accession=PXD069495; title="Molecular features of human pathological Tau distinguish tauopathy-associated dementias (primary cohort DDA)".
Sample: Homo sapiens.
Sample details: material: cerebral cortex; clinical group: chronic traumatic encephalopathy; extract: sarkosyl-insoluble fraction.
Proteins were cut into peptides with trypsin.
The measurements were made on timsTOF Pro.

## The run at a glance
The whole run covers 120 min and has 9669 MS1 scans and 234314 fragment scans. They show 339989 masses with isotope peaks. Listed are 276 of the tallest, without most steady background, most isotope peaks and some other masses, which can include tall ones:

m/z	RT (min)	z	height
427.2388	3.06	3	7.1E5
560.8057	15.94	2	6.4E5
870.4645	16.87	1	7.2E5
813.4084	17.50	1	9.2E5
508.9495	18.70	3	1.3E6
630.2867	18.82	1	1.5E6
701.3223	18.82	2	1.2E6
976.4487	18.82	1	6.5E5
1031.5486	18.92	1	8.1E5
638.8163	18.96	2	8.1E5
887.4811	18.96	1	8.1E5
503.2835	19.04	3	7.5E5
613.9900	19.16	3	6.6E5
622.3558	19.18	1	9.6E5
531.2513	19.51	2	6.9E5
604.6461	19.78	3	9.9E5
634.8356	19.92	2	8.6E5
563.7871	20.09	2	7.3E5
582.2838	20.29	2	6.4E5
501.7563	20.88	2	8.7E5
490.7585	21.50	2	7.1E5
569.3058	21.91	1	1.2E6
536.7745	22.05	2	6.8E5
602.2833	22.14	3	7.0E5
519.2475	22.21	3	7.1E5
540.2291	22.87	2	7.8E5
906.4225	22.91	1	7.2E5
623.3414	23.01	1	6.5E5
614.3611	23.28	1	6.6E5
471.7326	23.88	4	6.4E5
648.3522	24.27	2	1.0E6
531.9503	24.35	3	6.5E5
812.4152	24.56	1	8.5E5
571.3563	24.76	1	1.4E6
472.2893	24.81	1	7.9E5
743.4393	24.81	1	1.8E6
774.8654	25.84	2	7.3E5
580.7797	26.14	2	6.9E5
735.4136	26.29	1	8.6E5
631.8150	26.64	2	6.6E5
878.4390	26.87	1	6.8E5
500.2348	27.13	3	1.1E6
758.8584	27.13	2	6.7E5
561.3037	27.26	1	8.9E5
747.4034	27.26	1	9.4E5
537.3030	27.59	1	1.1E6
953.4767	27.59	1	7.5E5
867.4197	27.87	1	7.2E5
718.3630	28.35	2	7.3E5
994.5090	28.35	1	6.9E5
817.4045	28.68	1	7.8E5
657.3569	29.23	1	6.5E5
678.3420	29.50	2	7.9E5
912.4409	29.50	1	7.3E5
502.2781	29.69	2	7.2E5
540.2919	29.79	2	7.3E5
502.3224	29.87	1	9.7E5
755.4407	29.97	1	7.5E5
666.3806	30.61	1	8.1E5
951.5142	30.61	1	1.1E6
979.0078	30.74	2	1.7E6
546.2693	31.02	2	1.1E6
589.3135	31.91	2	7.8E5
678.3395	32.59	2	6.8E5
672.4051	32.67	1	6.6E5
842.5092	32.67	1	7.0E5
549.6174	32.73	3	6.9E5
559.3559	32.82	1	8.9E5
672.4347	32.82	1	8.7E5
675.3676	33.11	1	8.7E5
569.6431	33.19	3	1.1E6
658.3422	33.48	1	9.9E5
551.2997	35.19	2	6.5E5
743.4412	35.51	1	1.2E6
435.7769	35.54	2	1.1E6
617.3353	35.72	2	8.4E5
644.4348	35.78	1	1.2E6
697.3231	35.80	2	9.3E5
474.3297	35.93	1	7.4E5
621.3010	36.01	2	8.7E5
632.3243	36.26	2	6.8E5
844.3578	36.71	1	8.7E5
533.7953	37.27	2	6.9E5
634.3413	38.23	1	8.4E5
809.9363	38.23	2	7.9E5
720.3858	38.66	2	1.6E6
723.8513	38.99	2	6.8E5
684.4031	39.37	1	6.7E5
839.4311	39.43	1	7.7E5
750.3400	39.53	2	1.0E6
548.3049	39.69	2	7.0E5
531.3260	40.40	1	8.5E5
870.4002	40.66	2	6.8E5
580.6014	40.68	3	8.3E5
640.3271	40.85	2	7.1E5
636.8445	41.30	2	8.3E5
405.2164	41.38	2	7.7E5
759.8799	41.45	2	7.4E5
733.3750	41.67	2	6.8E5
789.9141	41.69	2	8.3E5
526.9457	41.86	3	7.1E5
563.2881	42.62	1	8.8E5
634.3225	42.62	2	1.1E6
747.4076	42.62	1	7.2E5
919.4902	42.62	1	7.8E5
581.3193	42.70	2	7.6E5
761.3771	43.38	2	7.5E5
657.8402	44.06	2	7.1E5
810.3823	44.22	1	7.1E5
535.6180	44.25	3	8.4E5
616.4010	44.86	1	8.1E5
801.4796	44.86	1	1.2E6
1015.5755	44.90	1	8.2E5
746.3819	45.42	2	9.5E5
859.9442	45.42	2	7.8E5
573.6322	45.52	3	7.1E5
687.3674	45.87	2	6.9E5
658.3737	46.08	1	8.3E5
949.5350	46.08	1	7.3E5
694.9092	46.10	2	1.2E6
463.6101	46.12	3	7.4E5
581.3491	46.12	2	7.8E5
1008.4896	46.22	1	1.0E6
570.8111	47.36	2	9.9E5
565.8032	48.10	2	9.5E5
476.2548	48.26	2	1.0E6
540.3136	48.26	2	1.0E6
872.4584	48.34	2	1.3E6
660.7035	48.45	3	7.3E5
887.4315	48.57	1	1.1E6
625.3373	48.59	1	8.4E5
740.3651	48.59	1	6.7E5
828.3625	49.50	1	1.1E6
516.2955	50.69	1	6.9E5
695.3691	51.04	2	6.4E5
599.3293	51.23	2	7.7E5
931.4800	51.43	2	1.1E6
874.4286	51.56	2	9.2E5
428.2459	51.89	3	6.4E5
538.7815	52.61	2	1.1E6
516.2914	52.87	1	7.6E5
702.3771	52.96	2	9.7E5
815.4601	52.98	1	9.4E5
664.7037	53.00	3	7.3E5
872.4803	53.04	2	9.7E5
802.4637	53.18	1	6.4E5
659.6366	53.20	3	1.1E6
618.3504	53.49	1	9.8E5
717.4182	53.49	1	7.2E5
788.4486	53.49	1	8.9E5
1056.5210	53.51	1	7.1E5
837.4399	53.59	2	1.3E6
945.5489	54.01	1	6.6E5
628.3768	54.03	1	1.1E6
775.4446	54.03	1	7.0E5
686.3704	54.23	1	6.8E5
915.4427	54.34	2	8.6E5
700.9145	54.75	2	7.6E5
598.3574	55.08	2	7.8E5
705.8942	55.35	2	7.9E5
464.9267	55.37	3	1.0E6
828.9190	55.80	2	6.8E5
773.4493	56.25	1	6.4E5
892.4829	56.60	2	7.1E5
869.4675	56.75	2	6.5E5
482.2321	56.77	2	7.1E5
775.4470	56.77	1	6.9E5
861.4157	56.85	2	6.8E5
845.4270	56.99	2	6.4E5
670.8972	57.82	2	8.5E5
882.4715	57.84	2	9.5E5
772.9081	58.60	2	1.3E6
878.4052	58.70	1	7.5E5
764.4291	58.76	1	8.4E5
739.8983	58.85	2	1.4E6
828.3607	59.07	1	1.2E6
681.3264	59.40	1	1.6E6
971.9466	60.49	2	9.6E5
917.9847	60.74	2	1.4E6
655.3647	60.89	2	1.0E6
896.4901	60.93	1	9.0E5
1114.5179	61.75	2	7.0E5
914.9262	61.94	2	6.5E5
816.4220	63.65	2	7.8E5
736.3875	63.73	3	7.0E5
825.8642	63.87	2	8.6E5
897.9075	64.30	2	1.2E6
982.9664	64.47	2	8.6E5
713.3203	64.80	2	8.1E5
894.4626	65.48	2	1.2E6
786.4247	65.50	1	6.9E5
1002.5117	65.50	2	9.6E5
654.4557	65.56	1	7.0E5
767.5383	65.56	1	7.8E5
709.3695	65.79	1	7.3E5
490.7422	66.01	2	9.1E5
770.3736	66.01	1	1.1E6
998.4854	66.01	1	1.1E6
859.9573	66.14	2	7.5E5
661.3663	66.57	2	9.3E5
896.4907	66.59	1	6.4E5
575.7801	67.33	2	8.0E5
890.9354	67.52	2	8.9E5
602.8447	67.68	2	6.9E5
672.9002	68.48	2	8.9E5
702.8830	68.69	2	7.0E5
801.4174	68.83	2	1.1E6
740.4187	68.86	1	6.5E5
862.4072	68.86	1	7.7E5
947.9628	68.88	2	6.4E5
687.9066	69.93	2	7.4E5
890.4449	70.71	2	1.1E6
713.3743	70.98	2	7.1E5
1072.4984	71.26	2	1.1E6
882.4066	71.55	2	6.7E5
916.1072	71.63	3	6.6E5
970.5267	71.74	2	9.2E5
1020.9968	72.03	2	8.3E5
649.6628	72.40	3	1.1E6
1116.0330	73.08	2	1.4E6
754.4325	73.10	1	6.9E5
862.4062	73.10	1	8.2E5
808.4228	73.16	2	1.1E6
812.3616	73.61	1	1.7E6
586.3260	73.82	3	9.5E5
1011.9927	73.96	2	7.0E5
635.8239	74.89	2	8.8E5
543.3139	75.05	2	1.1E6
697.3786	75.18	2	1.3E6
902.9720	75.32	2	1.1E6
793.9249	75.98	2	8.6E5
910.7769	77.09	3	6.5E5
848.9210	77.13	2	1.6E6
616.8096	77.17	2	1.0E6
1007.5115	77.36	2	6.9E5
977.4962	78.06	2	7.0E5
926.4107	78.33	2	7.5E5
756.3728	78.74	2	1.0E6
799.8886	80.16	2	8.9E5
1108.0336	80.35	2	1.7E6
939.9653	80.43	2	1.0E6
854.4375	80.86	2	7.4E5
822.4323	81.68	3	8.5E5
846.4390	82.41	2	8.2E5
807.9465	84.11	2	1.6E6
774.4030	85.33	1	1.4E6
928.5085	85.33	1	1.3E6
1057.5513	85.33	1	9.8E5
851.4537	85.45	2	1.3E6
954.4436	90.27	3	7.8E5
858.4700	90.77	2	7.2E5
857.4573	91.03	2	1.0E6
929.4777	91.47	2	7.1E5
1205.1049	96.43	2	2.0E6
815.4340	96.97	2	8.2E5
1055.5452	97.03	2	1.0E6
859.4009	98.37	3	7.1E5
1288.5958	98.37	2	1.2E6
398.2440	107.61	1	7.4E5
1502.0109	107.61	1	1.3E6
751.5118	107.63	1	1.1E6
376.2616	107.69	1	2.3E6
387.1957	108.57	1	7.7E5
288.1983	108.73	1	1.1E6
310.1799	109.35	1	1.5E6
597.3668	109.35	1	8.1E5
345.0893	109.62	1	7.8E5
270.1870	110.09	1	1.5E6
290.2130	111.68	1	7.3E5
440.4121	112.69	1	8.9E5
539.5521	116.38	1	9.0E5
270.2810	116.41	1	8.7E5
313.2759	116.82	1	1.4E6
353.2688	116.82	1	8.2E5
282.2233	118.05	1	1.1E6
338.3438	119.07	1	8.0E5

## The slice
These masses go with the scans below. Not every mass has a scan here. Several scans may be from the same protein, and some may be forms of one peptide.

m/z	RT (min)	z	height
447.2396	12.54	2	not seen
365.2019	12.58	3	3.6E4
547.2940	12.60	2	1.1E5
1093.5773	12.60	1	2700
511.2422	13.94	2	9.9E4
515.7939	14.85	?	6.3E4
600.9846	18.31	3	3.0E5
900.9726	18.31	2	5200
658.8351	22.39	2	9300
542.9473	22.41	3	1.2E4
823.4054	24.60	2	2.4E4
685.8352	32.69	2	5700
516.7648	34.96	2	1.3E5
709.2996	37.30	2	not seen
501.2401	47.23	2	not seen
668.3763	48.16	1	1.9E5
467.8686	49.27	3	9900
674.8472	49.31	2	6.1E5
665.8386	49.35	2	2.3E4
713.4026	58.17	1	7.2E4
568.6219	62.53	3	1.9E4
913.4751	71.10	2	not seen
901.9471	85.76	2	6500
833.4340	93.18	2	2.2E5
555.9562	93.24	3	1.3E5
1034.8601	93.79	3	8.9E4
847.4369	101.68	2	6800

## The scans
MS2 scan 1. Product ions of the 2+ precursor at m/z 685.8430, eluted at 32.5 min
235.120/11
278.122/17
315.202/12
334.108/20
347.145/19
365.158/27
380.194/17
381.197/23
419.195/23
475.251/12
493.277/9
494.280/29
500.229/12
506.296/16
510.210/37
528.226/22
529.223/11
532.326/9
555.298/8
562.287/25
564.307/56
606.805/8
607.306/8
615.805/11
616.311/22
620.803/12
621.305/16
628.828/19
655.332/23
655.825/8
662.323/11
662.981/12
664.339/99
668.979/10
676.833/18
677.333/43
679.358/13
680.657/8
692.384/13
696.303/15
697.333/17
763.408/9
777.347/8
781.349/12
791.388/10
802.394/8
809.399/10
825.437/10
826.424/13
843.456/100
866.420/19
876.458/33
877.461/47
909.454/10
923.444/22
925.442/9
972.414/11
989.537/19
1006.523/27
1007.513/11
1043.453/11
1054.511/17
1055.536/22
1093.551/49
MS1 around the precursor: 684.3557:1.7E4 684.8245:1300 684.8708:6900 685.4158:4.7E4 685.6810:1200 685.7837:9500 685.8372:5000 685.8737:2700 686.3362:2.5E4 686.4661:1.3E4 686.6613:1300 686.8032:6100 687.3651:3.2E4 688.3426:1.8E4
Marked peaks:
| m/z | ion |
|---|---|
| 278.12 | b2 |
| 347.15 | b3-H2O |
| 365.16 | b3 |
| 419.20 | internal-SYPA |
| 475.25 | y4 |
| 510.21 | b4-H2O |
| 528.23 | b4 |
| 562.29 | y5 |
| 606.81 | y11-H2O^2+ |
| 607.31 | y11-NH3^2+ |
| 615.81 | y11^2+ |
| 676.83 | parent-H2O^2+ |
| 677.33 | parent-NH3^2+ |
| 696.30 | b6 |
| 791.39 | b7-H2O |
| 809.40 | b7 |
| 825.44 | y8-H2O |
| 826.42 | y8-NH3 |
| 843.46 | y8 |
| 1006.52 | y9 |
| 1093.55 | y10 |
Ranking:
1. [+43.0058]-PHSYPALSAEQK, 85%
Source protein: Fructose-bisphosphate aldolase C (ALDOC, P09972)

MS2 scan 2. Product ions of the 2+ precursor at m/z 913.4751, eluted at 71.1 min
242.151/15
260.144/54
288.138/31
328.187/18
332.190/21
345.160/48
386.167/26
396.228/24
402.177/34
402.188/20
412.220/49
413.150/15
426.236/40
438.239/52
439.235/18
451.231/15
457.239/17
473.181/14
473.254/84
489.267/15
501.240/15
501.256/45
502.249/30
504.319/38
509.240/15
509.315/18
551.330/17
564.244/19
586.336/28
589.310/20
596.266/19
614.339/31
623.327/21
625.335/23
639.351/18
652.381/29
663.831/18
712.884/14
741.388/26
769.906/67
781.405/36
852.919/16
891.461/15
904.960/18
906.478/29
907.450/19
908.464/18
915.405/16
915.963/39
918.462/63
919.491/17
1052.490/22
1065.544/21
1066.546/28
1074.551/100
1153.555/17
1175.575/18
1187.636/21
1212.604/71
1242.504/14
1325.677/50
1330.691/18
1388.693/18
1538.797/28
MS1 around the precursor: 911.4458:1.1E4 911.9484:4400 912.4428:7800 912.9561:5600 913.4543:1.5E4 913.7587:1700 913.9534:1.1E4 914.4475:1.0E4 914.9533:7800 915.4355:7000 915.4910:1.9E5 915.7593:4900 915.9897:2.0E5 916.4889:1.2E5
Marked peaks:
| m/z | ion |
|---|---|
| 260.14 | a2 |
| 288.14 | b2 |
| 345.16 | b3 |
| 402.18 | b4 |
| 438.24 | y3 |
| 451.23 | y7-NH3^2+ |
| 473.25 | a5 |
| 501.26 | b5 |
| 551.33 | y4 |
| 586.34 | a6 |
| 614.34 | b6 |
| 712.88 | y11^2+ |
| 741.39 | y12^2+ |
| 769.91 | y13^2+ |
| 781.41 | y6 |
| 904.96 | parent-NH3^2+ |
| 908.46 | b8 |
| 918.46 | y7 |
| 1065.54 | y8 |
| 1212.60 | y9 |
| 1325.68 | y10 |
| 1388.69 | b12 |
| 1538.80 | y13 |
Ranking:
1. C[+71.0371]IGGVIFFHETLYQK, 99%
Source protein: Fructose-bisphosphate aldolase C (ALDOC, P09972)

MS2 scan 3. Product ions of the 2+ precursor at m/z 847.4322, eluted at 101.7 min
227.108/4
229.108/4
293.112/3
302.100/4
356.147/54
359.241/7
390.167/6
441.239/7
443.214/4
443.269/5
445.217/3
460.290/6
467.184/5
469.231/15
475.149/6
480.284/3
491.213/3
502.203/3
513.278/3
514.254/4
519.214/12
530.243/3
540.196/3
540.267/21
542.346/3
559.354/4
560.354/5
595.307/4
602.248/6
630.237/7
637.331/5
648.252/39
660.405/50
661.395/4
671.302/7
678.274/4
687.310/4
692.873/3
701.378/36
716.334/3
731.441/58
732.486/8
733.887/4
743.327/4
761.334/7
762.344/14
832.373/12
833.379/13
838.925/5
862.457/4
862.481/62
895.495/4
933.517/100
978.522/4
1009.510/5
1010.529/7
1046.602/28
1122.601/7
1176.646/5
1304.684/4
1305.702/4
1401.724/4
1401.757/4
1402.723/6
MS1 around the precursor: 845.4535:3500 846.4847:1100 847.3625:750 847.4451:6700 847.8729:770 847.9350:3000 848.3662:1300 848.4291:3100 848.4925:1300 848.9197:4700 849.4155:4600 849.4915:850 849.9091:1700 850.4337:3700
Marked peaks:
| m/z | ion |
|---|---|
| 293.11 | b2 |
| 356.15 | internal-PEE |
| 359.24 | y3 |
| 390.17 | b3 |
| 443.21 | internal-EEIA |
| 443.27 | y4-NH3 |
| 460.29 | y4 |
| 469.23 | internal-PEEI |
| 491.21 | a4 |
| 519.21 | b4 |
| 540.27 | internal-PEEIA |
| 559.35 | y5 |
| 630.24 | b5-H2O |
| 648.25 | b5 |
| 660.41 | y6 |
| 671.30 | internal-PEEIAM |
| 701.38 | y13^2+ |
| 731.44 | y7 |
| 743.33 | b6-H2O |
| 761.33 | b6 |
| 832.37 | b7 |
| 838.93 | parent-NH3^2+ |
| 862.48 | y8 |
| 933.52 | y9 |
| 1046.60 | y10 |
| 1304.68 | y12 |
| 1401.72 | y13 |
| 1402.72 | y13 isotope |
Ranking:
1. [+27.9949]-YTPEEIAMATVTALR, 85%
Source protein: Fructose-bisphosphate aldolase C (ALDOC, P09972)

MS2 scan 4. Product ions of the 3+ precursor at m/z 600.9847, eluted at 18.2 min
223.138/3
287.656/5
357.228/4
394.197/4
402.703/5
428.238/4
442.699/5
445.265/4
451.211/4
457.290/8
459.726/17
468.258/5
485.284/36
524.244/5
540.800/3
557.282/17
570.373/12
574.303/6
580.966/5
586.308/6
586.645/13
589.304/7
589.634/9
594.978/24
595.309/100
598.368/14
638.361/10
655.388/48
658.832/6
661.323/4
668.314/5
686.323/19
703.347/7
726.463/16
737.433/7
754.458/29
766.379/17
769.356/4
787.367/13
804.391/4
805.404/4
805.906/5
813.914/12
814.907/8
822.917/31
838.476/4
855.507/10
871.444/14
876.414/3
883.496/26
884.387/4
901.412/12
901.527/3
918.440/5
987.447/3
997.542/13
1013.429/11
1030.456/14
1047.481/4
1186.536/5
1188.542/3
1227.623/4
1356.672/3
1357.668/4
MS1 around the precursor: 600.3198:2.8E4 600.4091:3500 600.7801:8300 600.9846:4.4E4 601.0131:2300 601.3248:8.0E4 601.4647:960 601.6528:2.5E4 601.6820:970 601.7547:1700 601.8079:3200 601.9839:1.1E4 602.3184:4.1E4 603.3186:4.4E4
Marked peaks:
| m/z | ion |
|---|---|
| 223.14 | y3^2+ |
| 287.66 | y4^2+ |
| 357.23 | b3 |
| 402.70 | y6^2+ |
| 428.24 | y3-NH3 |
| 445.27 | y3 |
| 451.21 | y7-NH3^2+ |
| 457.29 | a4 |
| 459.73 | y7^2+ |
| 468.26 | b4-NH3 |
| 485.28 | b4 |
| 524.24 | y8^2+ |
| 540.80 | b10-H2O^2+ |
| 557.28 | y4-NH3 |
| 570.37 | a5 |
| 574.30 | y4 |
| 594.98 | parent-H2O^3+ |
| 595.31 | parent-NH3^3+ |
| 598.37 | b5 |
| 638.36 | b6-NH3 |
| 655.39 | b6 |
| 658.83 | y11^2+ |
| 686.32 | y5-NH3 |
| 703.35 | y5 |
| 726.46 | a7 |
| 737.43 | b7-NH3 |
| 754.46 | b7 |
| 766.38 | y13^2+ |
| 787.37 | y6-NH3 |
| 804.39 | y6 |
| 805.40 | b14-NH3^2+ |
| 805.91 | b14-NH3^2+ isotope |
| 813.91 | b14^2+ |
| 822.92 | y14^2+ |
| 855.51 | a8 |
| 883.50 | b8 |
| 901.41 | y7-NH3 |
| 918.44 | y7 |
| 997.54 | b9 |
| 1030.46 | y8-NH3 |
| 1047.48 | y8 |
| 1186.54 | y10-NH3 |
| 1227.62 | b11 |
| 1356.67 | b12 |
| 1357.67 | b12 isotope |
Ranking:
1. RLSQIGVENTEENRR, 99%
Source protein: Fructose-bisphosphate aldolase C (ALDOC, P09972)

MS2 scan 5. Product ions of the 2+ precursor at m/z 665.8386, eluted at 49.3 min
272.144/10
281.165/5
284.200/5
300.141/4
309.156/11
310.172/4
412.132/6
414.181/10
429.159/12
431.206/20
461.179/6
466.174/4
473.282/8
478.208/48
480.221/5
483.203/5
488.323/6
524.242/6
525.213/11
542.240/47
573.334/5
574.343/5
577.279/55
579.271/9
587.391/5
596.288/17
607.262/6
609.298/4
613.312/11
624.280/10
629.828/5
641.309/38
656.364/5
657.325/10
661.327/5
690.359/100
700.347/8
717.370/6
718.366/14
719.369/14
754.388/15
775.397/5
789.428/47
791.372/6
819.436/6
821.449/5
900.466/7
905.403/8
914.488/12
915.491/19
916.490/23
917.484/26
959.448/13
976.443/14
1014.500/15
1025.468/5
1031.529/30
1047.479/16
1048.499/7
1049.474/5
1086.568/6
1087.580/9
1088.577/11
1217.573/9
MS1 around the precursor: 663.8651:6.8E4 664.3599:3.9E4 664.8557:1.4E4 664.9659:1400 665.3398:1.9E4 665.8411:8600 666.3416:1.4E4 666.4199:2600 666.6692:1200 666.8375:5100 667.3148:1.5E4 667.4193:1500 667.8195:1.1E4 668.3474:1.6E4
Marked peaks:
| m/z | ion |
|---|---|
| 284.20 | b3 |
| 524.24 | y11^2+ |
| 657.33 | parent-NH3^2+ |
| 661.33 | y7 |
| 905.40 | y9 |
| 976.44 | y10 |
| 1047.48 | y11 |
Ranking:
1. GILAADESVGS[-18.0106]MAK, 10%
2. GILAADES[-18.0106]VGSMAK, 10%
These differ only in where the modification sits.
Source protein: Fructose-bisphosphate aldolase C (ALDOC, P09972), if the peptide is right

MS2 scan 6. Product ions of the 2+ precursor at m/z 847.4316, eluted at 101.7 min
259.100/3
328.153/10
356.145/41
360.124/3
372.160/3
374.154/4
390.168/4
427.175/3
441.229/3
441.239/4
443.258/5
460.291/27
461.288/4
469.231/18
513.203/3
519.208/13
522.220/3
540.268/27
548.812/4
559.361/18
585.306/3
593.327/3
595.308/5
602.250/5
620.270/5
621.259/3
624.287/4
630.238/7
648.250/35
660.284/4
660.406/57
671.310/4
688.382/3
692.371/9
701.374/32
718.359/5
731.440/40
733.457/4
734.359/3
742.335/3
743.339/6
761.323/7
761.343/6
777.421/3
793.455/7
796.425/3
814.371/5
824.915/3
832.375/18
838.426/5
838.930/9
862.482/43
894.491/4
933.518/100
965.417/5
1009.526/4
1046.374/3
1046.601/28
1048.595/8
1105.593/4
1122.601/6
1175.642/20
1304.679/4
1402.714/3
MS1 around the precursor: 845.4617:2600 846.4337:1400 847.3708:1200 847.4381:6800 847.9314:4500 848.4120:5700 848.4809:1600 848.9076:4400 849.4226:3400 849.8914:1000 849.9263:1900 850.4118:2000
The same precursor as scan 3 and at about the same time. Recurring here: scan 3's y5, y6, y7, y8, y9, y10, y12 and y13^2+.
Marked peaks:
| m/z | ion |
|---|---|
| 356.15 | internal-PEE |
| 372.16 | b3-H2O |
| 390.17 | b3 |
| 443.26 | y4-NH3 |
| 460.29 | y4 |
| 469.23 | internal-PEEI |
| 519.21 | b4 |
| 540.27 | internal-PEEIA |
| 559.36 | y5 |
| 630.24 | b5-H2O |
| 648.25 | b5 |
| 660.41 | y6 |
| 671.31 | internal-PEEIAM |
| 692.37 | y13-H2O^2+ |
| 701.37 | y13^2+ |
| 731.44 | y7 |
| 761.34 | b6 |
| 814.37 | b7-H2O |
| 832.38 | b7 |
| 838.43 | parent-H2O^2+ |
| 838.93 | parent-H2O^2+ isotope |
| 862.48 | y8 |
| 933.52 | y9 |
| 1046.60 | y10 |
| 1175.64 | y11 |
| 1304.68 | y12 |
Ranking:
1. [+27.9949]-YTPEEIAMATVTALR, 85%
Source protein: Fructose-bisphosphate aldolase C (ALDOC, P09972)

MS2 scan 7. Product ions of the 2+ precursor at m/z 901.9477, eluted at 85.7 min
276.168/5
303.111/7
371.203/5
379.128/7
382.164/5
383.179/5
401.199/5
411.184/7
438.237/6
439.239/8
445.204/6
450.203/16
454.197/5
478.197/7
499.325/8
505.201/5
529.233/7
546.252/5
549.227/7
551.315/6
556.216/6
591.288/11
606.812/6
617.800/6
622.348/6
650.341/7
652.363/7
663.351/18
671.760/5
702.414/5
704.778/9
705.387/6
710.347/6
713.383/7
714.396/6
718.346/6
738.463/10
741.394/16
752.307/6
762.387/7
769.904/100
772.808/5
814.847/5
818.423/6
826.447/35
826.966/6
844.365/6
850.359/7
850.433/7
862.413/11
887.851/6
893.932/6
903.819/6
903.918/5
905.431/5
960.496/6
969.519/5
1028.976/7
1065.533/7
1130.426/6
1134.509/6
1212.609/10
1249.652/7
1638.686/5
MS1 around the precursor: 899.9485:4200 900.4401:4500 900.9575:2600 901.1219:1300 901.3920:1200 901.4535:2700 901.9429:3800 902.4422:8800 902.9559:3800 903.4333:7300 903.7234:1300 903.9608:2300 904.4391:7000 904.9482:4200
Relative to scan 2, the neutral mass is about 23.05 Da lighter. The peaks in common include that scan's y3, y8, y9, y12^2+ and y13^2+. Shifted by that mass: that scan's b4 to 379.13, b5 to 478.20, b6 to 591.29.
Marked peaks:
| m/z | ion |
|---|---|
| 379.13 | b4 |
| 438.24 | y3 |
| 450.20 | a5 |
| 478.20 | b5 |
| 551.32 | y4 |
| 591.29 | b6 |
| 606.81 | y9^2+ |
| 652.36 | y5 |
| 663.35 | y10^2+ |
| 741.39 | y12^2+ |
| 769.90 | y13^2+ |
| 826.45 | y14^2+ |
| 1065.53 | y8 |
| 1212.61 | y9 |
Ranking:
1. C[+47.9847]IGGVIFFHETLYQK, 90%
Source protein: Fructose-bisphosphate aldolase C (ALDOC, P09972)

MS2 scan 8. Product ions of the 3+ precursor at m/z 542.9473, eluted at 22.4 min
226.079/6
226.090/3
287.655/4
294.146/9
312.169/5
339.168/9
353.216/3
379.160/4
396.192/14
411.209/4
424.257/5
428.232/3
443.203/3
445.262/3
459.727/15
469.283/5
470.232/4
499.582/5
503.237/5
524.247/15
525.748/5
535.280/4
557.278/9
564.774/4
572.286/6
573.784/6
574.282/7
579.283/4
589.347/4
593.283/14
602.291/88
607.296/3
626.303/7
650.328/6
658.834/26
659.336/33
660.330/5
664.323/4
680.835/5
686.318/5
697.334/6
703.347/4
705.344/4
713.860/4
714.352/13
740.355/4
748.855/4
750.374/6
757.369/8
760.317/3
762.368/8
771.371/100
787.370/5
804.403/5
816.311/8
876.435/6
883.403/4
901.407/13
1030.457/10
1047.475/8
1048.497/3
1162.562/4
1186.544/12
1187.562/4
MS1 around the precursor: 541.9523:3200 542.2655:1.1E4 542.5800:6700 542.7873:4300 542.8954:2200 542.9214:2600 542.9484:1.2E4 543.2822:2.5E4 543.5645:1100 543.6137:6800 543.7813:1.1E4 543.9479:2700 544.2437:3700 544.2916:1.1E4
Compared with scan 4, the neutral mass is about 174.11 Da lighter. Recurring here: scan 4's y3, y4^2+, y5, y6, y7^2+, y8, y8^2+ and y11^2+. Shifted by that mass: scan 4's b5 to 424.26 (b4 here).
Marked peaks:
| m/z | ion |
|---|---|
| 287.66 | y4^2+ |
| 294.15 | b3-NH3 |
| 424.26 | b4 |
| 428.23 | y3-NH3 |
| 445.26 | y3 |
| 459.73 | y7^2+ |
| 524.25 | y8^2+ |
| 557.28 | y4-NH3 |
| 564.77 | y9-H2O^2+ |
| 573.78 | y9^2+ |
| 574.28 | y9^2+ isotope |
| 593.28 | y10-H2O^2+ |
| 602.29 | y10^2+ |
| 650.33 | y11-NH3^2+ |
| 658.83 | y11^2+ |
| 659.34 | y11^2+ isotope |
| 686.32 | y5-NH3 |
| 703.35 | y5 |
| 713.86 | y12-H2O^2+ |
| 714.35 | y12-NH3^2+ |
| 748.86 | y13-NH3^2+ |
| 757.37 | y13^2+ |
| 787.37 | y6-NH3 |
| 804.40 | y6 |
| 901.41 | y7-NH3 |
| 1030.46 | y8-NH3 |
| 1047.48 | y8 |
| 1186.54 | y10-NH3 |
Ranking:
1. LS[-18.0106]QIGVENTEENRR, 75%
Source protein: Fructose-bisphosphate aldolase C (ALDOC, P09972), if the peptide is right

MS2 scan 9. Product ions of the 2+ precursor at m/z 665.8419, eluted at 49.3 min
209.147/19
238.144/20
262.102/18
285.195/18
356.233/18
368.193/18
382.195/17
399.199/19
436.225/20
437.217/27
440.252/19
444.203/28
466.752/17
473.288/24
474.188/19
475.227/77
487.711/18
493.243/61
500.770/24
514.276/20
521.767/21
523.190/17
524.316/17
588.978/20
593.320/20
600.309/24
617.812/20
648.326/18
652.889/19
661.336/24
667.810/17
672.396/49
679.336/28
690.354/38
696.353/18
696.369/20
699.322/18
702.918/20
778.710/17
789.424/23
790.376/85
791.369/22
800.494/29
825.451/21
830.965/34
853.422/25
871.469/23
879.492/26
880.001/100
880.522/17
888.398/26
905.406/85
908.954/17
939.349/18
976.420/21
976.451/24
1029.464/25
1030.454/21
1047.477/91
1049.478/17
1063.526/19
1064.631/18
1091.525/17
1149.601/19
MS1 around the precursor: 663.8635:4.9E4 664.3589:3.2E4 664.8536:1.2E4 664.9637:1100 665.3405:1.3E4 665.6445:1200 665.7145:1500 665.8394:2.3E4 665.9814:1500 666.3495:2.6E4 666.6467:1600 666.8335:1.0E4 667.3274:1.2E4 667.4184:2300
Marked peaks:
| m/z | ion |
|---|---|
| 436.23 | y4 |
| 444.20 | y9-H2O^2+ |
| 475.23 | y5-H2O |
| 493.24 | y5 |
| 661.34 | y7 |
| 790.38 | y8 |
| 905.41 | y9 |
| 976.45 | y10 |
| 1029.46 | y11-H2O |
| 1030.45 | y11-NH3 |
| 1047.48 | y11 |
Ranking:
1. GILAADES[-18.0106]VGSMAK, 60%
2. GILAADE[-18.0106]SVGSMAK, 25%
These differ only in where the modification sits.
Source protein: Fructose-bisphosphate aldolase C (ALDOC, P09972)

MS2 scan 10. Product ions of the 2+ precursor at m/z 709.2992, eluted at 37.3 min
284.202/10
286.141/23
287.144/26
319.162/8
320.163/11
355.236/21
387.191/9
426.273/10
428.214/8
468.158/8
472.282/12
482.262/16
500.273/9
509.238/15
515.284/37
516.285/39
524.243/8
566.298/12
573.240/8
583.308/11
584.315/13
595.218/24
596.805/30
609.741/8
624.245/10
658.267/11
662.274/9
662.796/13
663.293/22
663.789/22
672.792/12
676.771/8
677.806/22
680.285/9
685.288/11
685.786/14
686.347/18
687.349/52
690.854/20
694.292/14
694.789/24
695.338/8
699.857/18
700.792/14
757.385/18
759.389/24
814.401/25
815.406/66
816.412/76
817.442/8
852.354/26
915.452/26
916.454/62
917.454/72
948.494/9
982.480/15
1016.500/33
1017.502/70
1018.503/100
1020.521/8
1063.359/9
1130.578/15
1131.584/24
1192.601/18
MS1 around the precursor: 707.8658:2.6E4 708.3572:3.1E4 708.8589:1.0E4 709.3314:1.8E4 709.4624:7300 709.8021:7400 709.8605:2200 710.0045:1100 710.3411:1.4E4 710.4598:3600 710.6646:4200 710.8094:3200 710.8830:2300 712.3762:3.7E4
Marked peaks:
| m/z | ion |
|---|---|
| 284.20 | b3 |
| 355.24 | b4 |
| 426.27 | b5 |
| 509.24 | y5 |
| 624.25 | y12^2+ |
| 695.34 | y7 |
| 700.79 | parent-NH3^2+ |
| 1063.36 | y10 |
Ranking:
1. GILAADESVGSM[+15.9949]AK + an iron(III) ion in place of three protons (+52.911 Da) (site open), 40%
Source protein: Fructose-bisphosphate aldolase C (ALDOC, P09972), if the peptide is right

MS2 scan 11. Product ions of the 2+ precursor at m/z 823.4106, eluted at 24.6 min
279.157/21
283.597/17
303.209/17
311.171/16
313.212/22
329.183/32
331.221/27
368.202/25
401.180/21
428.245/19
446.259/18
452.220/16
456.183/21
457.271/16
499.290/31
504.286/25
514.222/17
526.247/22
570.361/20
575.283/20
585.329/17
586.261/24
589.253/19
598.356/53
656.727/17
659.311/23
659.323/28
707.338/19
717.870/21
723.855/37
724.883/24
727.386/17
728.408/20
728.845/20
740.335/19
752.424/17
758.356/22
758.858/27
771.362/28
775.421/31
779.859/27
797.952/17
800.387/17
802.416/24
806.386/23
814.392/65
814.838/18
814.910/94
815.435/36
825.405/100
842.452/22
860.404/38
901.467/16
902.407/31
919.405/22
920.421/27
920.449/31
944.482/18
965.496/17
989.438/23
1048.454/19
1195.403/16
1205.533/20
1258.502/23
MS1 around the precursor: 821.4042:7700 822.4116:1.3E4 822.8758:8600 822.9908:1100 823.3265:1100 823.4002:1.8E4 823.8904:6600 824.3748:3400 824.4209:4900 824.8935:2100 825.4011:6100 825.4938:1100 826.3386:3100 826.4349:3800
Marked peaks:
| m/z | ion |
|---|---|
| 311.17 | b3-H2O |
| 313.21 | y2-H2O |
| 329.18 | b3 |
| 331.22 | y2 |
| 401.18 | internal-EN[+0.9840]R |
| 499.29 | b5 |
| 570.36 | a6 |
| 575.28 | y4 |
| 598.36 | b6 |
| 659.32 | y11^2+ |
| 727.39 | b7 |
| 758.36 | y13-NH3^2+ |
| 758.86 | y13-NH3^2+ isotope |
| 814.39 | parent-H2O^2+ |
| 814.91 | parent-NH3^2+ |
| 902.41 | y7-NH3 |
| 919.41 | y7 |
| 1048.45 | y8 |
Ranking:
1. LSQIGVENTEEN[+0.9840]RR, 30%
Source protein: Fructose-bisphosphate aldolase C (ALDOC, P09972), if the peptide is right

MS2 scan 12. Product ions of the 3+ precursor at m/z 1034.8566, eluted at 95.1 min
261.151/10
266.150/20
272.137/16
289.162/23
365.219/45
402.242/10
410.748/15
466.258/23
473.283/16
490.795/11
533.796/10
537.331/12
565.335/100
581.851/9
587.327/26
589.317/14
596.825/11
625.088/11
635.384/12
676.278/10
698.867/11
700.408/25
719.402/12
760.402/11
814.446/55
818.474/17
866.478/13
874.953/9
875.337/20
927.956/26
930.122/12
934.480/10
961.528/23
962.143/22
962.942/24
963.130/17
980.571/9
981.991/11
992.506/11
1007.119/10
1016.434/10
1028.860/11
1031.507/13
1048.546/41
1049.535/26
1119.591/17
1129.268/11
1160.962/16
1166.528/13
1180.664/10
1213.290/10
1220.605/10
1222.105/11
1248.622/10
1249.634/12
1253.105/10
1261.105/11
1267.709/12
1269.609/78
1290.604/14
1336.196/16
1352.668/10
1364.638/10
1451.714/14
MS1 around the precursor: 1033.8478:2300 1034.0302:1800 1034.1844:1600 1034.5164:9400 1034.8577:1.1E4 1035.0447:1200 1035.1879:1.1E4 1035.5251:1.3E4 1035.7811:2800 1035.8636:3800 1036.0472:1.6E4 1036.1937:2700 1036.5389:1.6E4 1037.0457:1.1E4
Marked peaks:
| m/z | ion |
|---|---|
| 266.15 | internal-PPA |
| 272.14 | y2-NH3 |
| 289.16 | y2 |
| 365.22 | internal-VPPA |
| 402.24 | y3 |
| 466.26 | b5 |
| 473.28 | y4 |
| 565.34 | b6 |
| 587.33 | y5 |
| 700.41 | y6 |
| 719.40 | b8 |
| 814.45 | y7 |
| 818.47 | b9 |
| 961.53 | y8 |
| 1028.86 | parent-H2O^3+ |
| 1031.51 | y9-NH3 |
| 1048.55 | y9 |
| 1119.59 | y10 |
| 1248.62 | y11 |
| 1249.63 | y11 isotope |
| 1261.11 | y24-NH3^2+ |
| 1269.61 | y24^2+ |
| 1451.71 | y28^2+ |
Ranking:
1. TVPPAVPGVTFLSGGQ[+0.9840]SEEEASFNLNAINR, 65%
Source protein: Fructose-bisphosphate aldolase C (ALDOC, P09972), if the peptide is right

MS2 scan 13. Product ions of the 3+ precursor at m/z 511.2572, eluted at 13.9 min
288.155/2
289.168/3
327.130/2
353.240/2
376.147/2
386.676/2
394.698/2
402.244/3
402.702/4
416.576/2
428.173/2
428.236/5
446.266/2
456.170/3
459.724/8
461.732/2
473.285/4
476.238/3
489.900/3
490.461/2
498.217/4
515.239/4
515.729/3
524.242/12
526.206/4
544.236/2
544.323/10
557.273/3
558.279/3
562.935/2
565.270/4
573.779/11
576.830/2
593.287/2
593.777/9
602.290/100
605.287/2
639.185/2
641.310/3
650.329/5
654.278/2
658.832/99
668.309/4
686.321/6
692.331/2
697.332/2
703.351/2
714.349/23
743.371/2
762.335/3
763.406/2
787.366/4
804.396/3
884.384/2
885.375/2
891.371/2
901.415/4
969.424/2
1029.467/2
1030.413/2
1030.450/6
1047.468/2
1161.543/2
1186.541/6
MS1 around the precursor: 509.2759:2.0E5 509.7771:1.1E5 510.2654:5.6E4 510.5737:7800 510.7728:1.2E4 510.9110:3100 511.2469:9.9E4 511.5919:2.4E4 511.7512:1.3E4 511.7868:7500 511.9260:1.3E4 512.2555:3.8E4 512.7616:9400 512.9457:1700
Compared with scan 4, the neutral mass is about 269.18 Da lighter. Shared peaks include that scan's y5, y6, y6^2+, y7^2+, y8^2+ and y11^2+.
Marked peaks:
| m/z | ion |
|---|---|
| 402.70 | y6^2+ |
| 428.24 | y3-NH3 |
| 459.72 | y7^2+ |
| 515.24 | y8-H2O^2+ |
| 515.73 | y8-NH3^2+ |
| 524.24 | y8^2+ |
| 565.27 | y9-NH3^2+ |
| 573.78 | y9^2+ |
| 593.29 | y10-H2O^2+ |
| 593.78 | y10-NH3^2+ |
| 602.29 | y10^2+ |
| 658.83 | y11^2+ |
| 686.32 | y5-NH3 |
| 703.35 | y5 |
| 714.35 | y12-NH3^2+ |
| 787.37 | y6-NH3 |
| 804.40 | y6 |
| 901.42 | y7-NH3 |
| 1029.47 | y8-H2O |
| 1030.45 | y8-NH3 |
| 1186.54 | y10-NH3 |
Ranking:
1. SQIGVENTEENRR, 99%
Source protein: Fructose-bisphosphate aldolase C (ALDOC, P09972)

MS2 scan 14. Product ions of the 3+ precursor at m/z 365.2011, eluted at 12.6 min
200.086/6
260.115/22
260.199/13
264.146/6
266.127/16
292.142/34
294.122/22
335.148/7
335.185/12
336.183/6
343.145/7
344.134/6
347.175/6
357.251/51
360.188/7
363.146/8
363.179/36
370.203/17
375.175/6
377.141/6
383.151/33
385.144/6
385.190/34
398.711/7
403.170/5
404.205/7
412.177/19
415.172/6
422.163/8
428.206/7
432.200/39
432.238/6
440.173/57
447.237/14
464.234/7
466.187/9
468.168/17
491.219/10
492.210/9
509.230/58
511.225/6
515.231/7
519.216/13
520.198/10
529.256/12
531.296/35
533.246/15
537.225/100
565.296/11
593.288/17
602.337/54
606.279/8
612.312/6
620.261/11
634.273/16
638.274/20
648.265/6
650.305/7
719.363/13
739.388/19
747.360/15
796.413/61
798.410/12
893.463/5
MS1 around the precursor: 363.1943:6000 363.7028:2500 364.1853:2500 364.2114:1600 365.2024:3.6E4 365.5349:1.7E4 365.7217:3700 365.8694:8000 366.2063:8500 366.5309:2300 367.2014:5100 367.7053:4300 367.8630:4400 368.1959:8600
Marked peaks:
| m/z | ion |
|---|---|
| 260.20 | y2 |
| 266.13 | internal-GHA |
| 292.14 | internal-PGH |
| 343.15 | internal-AC[+71.0371]P |
| 357.25 | y3 |
| 363.18 | internal-PGHA |
| 370.20 | y6^2+ |
| 383.15 | internal-HAC[+71.0371] |
| 385.19 | internal-C[+71.0371]PI |
| 398.71 | y7^2+ |
| 440.17 | internal-GHAC[+71.0371] |
| 447.24 | y8^2+ |
| 531.30 | y4 |
| 537.23 | internal-PGHAC[+71.0371] |
| 602.34 | y5 |
| 634.27 | internal-PGHAC[+71.0371]P |
| 739.39 | y6 |
| 796.41 | y7 |
| 893.46 | y8 |
Ranking:
1. VTPGHAC[+71.0371]PIK, 99%
Source protein: Fructose-bisphosphate aldolase C (ALDOC, P09972)

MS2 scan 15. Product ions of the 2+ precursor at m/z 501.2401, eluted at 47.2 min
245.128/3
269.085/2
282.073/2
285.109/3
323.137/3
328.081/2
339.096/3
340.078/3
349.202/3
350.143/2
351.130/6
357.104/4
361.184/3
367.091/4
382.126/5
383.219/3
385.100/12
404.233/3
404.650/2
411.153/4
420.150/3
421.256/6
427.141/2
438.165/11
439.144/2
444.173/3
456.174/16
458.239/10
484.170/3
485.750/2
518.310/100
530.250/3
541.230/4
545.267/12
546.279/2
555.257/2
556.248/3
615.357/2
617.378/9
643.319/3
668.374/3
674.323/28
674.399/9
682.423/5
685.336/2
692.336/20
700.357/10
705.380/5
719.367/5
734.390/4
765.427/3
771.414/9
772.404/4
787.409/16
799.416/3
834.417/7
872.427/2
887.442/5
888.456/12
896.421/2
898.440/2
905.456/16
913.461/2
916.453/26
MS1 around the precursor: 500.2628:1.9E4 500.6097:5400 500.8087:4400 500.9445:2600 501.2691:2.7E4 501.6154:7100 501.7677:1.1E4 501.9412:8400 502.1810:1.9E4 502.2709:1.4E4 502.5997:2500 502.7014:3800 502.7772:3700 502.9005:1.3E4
Marked peaks:
| m/z | ion |
|---|---|
| 328.08 | b3 |
| 357.10 | a4 |
| 367.09 | b4-H2O |
| 385.10 | b4 |
| 404.23 | y3-NH3 |
| 421.26 | y3 |
| 456.17 | a5 |
| 484.17 | b5 |
| 518.31 | y4 |
| 617.38 | y5 |
| 674.40 | y6 |
| 771.41 | y7 |
Ranking:
1. DDN[-17.0265]GVPFVR, 75%
Source protein: Fructose-bisphosphate aldolase C (ALDOC, P09972), if the peptide is right

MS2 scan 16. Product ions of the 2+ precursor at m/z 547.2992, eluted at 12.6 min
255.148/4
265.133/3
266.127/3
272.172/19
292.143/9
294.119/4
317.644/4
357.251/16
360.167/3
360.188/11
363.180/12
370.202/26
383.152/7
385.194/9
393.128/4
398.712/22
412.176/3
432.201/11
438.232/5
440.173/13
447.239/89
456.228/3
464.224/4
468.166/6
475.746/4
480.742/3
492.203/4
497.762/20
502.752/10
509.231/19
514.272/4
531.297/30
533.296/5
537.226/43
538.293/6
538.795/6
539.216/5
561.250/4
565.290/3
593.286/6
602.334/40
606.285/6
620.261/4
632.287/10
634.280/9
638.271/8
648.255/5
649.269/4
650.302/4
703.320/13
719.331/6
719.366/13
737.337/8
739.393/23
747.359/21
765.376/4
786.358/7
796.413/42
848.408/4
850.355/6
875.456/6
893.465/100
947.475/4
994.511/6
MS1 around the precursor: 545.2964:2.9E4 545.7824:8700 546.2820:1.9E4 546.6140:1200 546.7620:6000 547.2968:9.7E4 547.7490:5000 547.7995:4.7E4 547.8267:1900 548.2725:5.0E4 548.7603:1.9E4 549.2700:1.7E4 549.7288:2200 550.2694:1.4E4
Same neutral mass as scan 14, at another charge and at about the same time. Shared peaks include scan 14's y4, y5, y6, y6^2+, y7, y7^2+, y8 and y8^2+.
Marked peaks:
| m/z | ion |
|---|---|
| 266.13 | internal-GHA |
| 292.14 | internal-PGH |
| 357.25 | y3 |
| 360.17 | b7-H2O^2+ |
| 363.18 | internal-PGHA |
| 370.20 | y6^2+ |
| 383.15 | internal-HAC[+71.0371] |
| 385.19 | internal-C[+71.0371]PI |
| 398.71 | y7^2+ |
| 440.17 | internal-GHAC[+71.0371] |
| 447.24 | y8^2+ |
| 456.23 | internal-AC[+71.0371]PI |
| 497.76 | y9^2+ |
| 514.27 | y4-NH3 |
| 531.30 | y4 |
| 537.23 | internal-PGHAC[+71.0371] |
| 538.29 | parent-H2O^2+ |
| 538.80 | parent-H2O^2+ isotope |
| 602.33 | y5 |
| 634.28 | internal-PGHAC[+71.0371]P |
| 719.33 | b7-H2O |
| 737.34 | b7 |
| 739.39 | y6 |
| 796.41 | y7 |
| 893.47 | y8 |
| 947.48 | b9 |
| 994.51 | y9 |
Ranking:
1. VTPGHAC[+71.0371]PIK, 99%
Source protein: Fructose-bisphosphate aldolase C (ALDOC, P09972)

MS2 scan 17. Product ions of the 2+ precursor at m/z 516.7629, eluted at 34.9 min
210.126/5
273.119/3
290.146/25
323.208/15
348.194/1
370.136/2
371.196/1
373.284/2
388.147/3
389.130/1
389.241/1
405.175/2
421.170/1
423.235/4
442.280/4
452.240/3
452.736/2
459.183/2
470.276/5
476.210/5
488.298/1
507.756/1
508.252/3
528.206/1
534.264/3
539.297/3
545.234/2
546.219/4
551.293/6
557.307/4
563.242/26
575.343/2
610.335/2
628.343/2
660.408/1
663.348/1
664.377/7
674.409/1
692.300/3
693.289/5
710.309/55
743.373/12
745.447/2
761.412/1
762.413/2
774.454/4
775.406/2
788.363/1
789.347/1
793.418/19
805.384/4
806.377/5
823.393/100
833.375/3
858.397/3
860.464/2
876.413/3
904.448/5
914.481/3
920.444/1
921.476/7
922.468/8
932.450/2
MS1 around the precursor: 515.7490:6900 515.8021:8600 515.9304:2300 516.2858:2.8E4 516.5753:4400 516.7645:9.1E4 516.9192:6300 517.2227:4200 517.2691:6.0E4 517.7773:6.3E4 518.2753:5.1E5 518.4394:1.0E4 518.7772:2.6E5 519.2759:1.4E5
Marked peaks: nothing assigned
Ranking: not identified

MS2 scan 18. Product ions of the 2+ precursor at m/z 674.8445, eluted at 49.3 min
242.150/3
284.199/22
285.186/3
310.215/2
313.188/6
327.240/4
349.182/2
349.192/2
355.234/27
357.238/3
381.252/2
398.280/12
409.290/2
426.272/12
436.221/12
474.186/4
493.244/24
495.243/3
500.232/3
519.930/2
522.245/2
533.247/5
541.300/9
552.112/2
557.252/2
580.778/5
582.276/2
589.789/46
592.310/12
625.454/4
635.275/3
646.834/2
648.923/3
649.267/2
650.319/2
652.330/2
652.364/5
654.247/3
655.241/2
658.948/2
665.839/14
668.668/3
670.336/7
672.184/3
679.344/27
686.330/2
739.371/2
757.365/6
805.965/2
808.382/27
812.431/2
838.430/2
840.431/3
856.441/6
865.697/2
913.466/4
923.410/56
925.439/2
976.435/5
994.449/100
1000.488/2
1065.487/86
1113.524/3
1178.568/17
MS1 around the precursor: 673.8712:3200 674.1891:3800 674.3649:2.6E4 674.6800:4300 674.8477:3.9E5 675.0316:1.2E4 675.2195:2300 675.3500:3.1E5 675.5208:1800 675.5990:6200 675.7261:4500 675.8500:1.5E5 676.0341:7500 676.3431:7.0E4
Marked peaks:
| m/z | ion |
|---|---|
| 284.20 | b3 |
| 327.24 | a4 |
| 349.19 | y3 |
| 355.23 | b4 |
| 426.27 | b5 |
| 436.22 | y4 |
| 493.24 | y5 |
| 533.25 | y11^2+ |
| 541.30 | b6 |
| 580.78 | y12-H2O^2+ |
| 589.79 | y12^2+ |
| 592.31 | y6 |
| 652.33 | b7-H2O |
| 665.84 | parent-H2O^2+ |
| 670.34 | b7 |
| 679.34 | y7 |
| 739.37 | b8-H2O |
| 757.37 | b8 |
| 808.38 | y8 |
| 838.43 | b9-H2O |
| 856.44 | b9 |
| 913.47 | b10 |
| 923.41 | y9 |
| 976.44 | y10-H2O |
| 994.45 | y10 |
| 1000.49 | b11 |
| 1065.49 | y11 |
| 1113.52 | b12-H2O |
| 1178.57 | y12 |
Ranking:
1. GILAADESVGSMAK, 99%
Source protein: Fructose-bisphosphate aldolase C (ALDOC, P09972)

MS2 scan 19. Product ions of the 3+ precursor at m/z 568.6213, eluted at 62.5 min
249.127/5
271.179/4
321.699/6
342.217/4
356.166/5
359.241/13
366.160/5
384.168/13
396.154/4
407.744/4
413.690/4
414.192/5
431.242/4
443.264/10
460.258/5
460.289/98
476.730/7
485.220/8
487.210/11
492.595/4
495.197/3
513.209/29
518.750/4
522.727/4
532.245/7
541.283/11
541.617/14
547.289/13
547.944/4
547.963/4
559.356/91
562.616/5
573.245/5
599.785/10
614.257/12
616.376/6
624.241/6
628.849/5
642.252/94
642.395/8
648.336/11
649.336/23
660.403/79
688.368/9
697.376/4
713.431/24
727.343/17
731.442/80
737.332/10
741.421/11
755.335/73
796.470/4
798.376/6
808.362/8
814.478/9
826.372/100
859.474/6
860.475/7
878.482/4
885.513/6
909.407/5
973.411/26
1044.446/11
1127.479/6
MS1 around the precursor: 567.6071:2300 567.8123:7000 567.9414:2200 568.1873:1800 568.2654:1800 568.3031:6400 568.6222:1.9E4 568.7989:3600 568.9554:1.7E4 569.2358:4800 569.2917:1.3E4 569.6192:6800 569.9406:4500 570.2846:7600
Against scan 3, the neutral mass is about 9.99 Da heavier. The peaks in common include scan 3's y3, y4, y5, y6 and y7.
Marked peaks:
| m/z | ion |
|---|---|
| 271.18 | y2-NH3 |
| 321.70 | y6-H2O^2+ |
| 342.22 | y3-NH3 |
| 359.24 | y3 |
| 443.26 | y4-NH3 |
| 460.29 | y4 |
| 559.36 | y5 |
| 562.62 | parent-H2O^3+ |
| 642.40 | y6-H2O |
| 660.40 | y6 |
| 713.43 | y7-H2O |
| 731.44 | y7 |
| 755.34 | b6 |
| 808.36 | b7-H2O |
| 814.48 | y8-CH4SO |
| 826.37 | b7 |
| 860.48 | y8-H2O |
| 878.48 | y8 |
| 885.51 | y9-CH4SO |
| 973.41 | b8 |
| 1044.45 | b9 |
| 1127.48 | b10-H2O |
Ranking:
1. YTPEEIAM[+15.9949]ATVTALR plus a sodium ion in place of a proton (+21.982 Da), site not determined, 90%
Source protein: Fructose-bisphosphate aldolase C (ALDOC, P09972)

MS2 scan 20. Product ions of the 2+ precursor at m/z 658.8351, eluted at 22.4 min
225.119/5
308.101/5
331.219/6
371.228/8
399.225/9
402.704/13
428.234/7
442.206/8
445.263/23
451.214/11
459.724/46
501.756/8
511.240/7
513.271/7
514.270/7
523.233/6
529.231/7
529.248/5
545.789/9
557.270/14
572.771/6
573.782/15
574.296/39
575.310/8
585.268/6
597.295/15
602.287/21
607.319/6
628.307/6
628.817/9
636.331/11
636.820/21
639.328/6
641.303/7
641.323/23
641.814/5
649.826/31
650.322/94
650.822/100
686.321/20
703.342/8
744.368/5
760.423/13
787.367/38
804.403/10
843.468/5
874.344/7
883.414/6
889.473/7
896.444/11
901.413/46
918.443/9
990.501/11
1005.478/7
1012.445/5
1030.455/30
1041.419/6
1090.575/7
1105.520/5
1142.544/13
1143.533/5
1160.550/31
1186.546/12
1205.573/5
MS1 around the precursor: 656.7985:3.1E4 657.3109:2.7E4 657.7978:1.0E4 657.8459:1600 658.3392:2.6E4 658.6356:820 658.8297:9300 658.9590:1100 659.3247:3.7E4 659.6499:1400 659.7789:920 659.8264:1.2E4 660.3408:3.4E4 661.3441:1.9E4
Compared with scan 13, the neutral mass is about 215.09 Da lighter. The peaks in common include scan 13's y5, y6, y6^2+, y7^2+, y9^2+ and y10^2+.
Marked peaks:
| m/z | ion |
|---|---|
| 331.22 | y2 |
| 371.23 | a4 |
| 399.23 | b4 |
| 402.70 | y6^2+ |
| 428.23 | y3-NH3 |
| 445.26 | y3 |
| 451.21 | y7-NH3^2+ |
| 459.72 | y7^2+ |
| 513.27 | b5 |
| 557.27 | y4-NH3 |
| 573.78 | y9^2+ |
| 574.30 | y4 |
| 597.30 | b6-NH3 |
| 602.29 | y10^2+ |
| 649.83 | parent-H2O^2+ |
| 650.32 | parent-NH3^2+ |
| 650.82 | parent-NH3^2+ isotope |
| 686.32 | y5-NH3 |
| 703.34 | y5 |
| 787.37 | y6-NH3 |
| 804.40 | y6 |
| 901.41 | y7-NH3 |
| 918.44 | y7 |
| 1030.46 | y8-NH3 |
| 1142.54 | b10 |
| 1186.55 | y10-NH3 |
Ranking:
1. IGVENTEENRR, 99%
Source protein: Fructose-bisphosphate aldolase C (ALDOC, P09972)

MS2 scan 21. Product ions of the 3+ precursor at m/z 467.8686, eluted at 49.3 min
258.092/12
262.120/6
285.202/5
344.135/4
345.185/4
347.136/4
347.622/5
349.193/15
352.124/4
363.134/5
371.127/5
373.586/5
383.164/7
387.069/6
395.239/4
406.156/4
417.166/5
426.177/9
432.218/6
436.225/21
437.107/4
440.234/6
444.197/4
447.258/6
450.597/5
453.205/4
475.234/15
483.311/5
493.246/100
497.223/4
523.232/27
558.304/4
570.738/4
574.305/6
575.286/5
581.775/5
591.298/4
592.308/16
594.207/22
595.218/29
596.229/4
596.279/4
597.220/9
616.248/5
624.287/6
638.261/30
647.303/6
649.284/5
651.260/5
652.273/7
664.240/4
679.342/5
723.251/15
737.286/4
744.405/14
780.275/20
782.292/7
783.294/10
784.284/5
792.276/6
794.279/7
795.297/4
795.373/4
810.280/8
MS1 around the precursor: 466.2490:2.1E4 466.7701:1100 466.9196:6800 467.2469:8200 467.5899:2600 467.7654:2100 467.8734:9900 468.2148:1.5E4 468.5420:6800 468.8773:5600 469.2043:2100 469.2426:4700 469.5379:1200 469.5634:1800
Against scan 18, the neutral mass is about 52.91 Da heavier. Recurring here: that scan's y3, y4, y5, y6 and y7. Moved by the same mass, divided by the ion's charge: that scan's b6 to 594.21, b7 to 723.25, b8 to 810.28, y12^2+ to 616.25.
Marked peaks:
| m/z | ion |
|---|---|
| 347.14 | internal-GSMA |
| 349.19 | y3 |
| 436.23 | y4 |
| 475.23 | y5-H2O |
| 493.25 | y5 |
| 574.31 | y6-H2O |
| 575.29 | y6-NH3 |
| 592.31 | y6 |
| 594.21 | b6 |
| 616.25 | y12^2+ |
| 679.34 | y7 |
| 723.25 | b7 |
| 782.29 | a8 |
| 792.28 | b8-H2O |
| 810.28 | b8 |
Ranking:
1. GILAADESVGSMAK plus an iron(III) ion in place of three protons (+52.911 Da), site not determined, 90%
Source protein: Fructose-bisphosphate aldolase C (ALDOC, P09972)

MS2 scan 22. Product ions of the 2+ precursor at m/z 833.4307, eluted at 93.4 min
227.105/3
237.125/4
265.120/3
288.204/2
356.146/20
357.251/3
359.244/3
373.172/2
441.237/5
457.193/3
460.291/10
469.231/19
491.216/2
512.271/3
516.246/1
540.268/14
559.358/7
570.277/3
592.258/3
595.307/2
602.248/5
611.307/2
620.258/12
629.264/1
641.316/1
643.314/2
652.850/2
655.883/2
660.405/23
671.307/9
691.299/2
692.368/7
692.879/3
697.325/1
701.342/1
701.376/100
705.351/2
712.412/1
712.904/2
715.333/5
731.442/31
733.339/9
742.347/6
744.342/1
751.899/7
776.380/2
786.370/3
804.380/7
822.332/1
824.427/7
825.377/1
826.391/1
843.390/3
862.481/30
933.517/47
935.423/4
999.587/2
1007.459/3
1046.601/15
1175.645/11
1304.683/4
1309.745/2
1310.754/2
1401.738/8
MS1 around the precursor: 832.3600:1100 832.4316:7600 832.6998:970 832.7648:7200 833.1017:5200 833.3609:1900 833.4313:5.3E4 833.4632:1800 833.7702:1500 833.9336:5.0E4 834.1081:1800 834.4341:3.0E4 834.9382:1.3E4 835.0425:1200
Against scan 6, this peptide measures about 28.00 Da lighter. The peaks in common include that scan's y6, y7, y8, y9, y10, y11, y12 and y13^2+. Moved by the same mass: scan 6's b4 to 491.22, b5 to 620.26, b6 to 733.34, b7 to 804.38.
Marked peaks:
| m/z | ion |
|---|---|
| 227.11 | internal-PE |
| 237.13 | a2 |
| 265.12 | b2 |
| 288.20 | y2 |
| 356.15 | internal-PEE |
| 359.24 | y3 |
| 457.19 | internal-TPEE |
| 460.29 | y4 |
| 469.23 | internal-PEEI |
| 491.22 | b4 |
| 540.27 | internal-PEEIA |
| 559.36 | y5 |
| 602.25 | b5-H2O |
| 620.26 | b5 |
| 652.85 | y12^2+ |
| 660.41 | y6 |
| 671.31 | internal-PEEIAM |
| 692.37 | y13-H2O^2+ |
| 701.38 | y13^2+ |
| 705.35 | a6 |
| 715.33 | b6-H2O |
| 731.44 | y7 |
| 733.34 | b6 |
| 751.90 | y14^2+ |
| 776.38 | a7 |
| 786.37 | b7-H2O |
| 804.38 | b7 |
| 824.43 | parent-H2O^2+ |
| 862.48 | y8 |
| 933.52 | y9 |
| 935.42 | b8 |
| 1046.60 | y10 |
| 1175.65 | y11 |
| 1304.68 | y12 |
| 1401.74 | y13 |
Ranking:
1. YTPEEIAMATVTALR, 99%
Source protein: Fructose-bisphosphate aldolase C (ALDOC, P09972)

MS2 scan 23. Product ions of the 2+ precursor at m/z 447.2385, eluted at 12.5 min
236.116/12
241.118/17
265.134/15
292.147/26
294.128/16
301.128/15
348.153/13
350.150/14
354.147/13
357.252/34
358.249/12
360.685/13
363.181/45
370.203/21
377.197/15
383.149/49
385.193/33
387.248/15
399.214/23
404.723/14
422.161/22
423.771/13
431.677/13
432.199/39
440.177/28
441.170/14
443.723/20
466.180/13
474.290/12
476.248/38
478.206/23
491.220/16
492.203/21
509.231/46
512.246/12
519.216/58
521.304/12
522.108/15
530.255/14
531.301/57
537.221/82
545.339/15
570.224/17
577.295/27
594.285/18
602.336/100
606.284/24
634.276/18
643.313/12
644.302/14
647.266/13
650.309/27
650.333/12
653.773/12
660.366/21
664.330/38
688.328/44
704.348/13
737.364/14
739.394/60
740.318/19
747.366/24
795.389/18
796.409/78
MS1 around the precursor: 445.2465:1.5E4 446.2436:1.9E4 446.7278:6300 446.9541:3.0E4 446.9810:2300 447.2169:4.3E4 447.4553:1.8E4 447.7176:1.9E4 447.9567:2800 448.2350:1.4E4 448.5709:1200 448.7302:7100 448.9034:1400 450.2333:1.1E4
Relative to scan 14, this peptide measures about 200.12 Da lighter. Recurring here: scan 14's y3, y4, y5, y6, y6^2+ and y7.
Marked peaks:
| m/z | ion |
|---|---|
| 292.15 | b3 |
| 357.25 | y3 |
| 363.18 | b4 |
| 370.20 | y6^2+ |
| 383.15 | internal-HAC[+71.0371] |
| 385.19 | internal-C[+71.0371]PI |
| 509.23 | a5 |
| 519.22 | b5-H2O |
| 531.30 | y4 |
| 537.22 | b5 |
| 602.34 | y5 |
| 606.28 | a6 |
| 634.28 | b6 |
| 739.39 | y6 |
| 747.37 | b7 |
| 796.41 | y7 |
Ranking:
1. PGHAC[+71.0371]PIK, 99%
Source protein: Fructose-bisphosphate aldolase C (ALDOC, P09972)

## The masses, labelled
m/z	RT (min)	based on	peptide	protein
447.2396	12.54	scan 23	PGHAC[+71.0371]PIK	ALDOC
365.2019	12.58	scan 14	VTPGHAC[+71.0371]PIK	ALDOC
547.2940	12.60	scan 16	VTPGHAC[+71.0371]PIK	ALDOC
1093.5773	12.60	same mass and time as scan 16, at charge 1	VTPGHAC[+71.0371]PIK	ALDOC
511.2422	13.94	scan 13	SQIGVENTEENRR	ALDOC
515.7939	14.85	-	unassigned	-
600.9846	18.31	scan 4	RLSQIGVENTEENRR	ALDOC
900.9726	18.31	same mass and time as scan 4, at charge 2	RLSQIGVENTEENRR	ALDOC
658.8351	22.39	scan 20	IGVENTEENRR	ALDOC
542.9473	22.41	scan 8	LS[-18.0106]QIGVENTEENRR (uncertain)	ALDOC, if the peptide is right
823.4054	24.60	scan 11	LSQIGVENTEEN[+0.9840]RR (only a guess)	ALDOC, if the peptide is right
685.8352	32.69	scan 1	[+43.0058]-PHSYPALSAEQK	ALDOC
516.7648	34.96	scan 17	unassigned	-
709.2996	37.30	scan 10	GILAADESVGSM[+15.9949]AK + an iron(III) ion in place of three protons (+52.911 Da) (site open) (only a guess)	ALDOC, if the peptide is right
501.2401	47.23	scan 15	DDN[-17.0265]GVPFVR (uncertain)	ALDOC, if the peptide is right
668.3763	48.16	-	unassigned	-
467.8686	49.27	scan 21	GILAADESVGSMAK + an iron(III) ion in place of three protons (+52.911 Da) (site open)	ALDOC
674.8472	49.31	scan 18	GILAADESVGSMAK	ALDOC
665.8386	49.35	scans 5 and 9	GILAADES[-18.0106]VGSMAK (site uncertain)	ALDOC
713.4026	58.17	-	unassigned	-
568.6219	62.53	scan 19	YTPEEIAM[+15.9949]ATVTALR plus a sodium ion in place of a proton (+21.982 Da), site not determined	ALDOC
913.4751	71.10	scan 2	C[+71.0371]IGGVIFFHETLYQK	ALDOC
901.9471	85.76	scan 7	C[+47.9847]IGGVIFFHETLYQK	ALDOC
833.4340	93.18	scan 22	YTPEEIAMATVTALR	ALDOC
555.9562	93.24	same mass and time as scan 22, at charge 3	YTPEEIAMATVTALR	ALDOC
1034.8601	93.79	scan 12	TVPPAVPGVTFLSGGQ[+0.9840]SEEEASFNLNAINR (uncertain)	ALDOC, if the peptide is right
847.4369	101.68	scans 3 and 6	[+27.9949]-YTPEEIAMATVTALR	ALDOC

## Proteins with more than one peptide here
- Scans 1, 2, 3, 4, 6, 7, 9, 13, 14, 16, 18, 19, 20, 21, 22 and 23: 9 peptides of Fructose-bisphosphate aldolase C (ALDOC, P09972). These scans cover residues 2-13, 29-57, 73-87 and 234-258 of its 364 residues. Scans 5, 8, 10, 11, 12 and 15 may belong here too.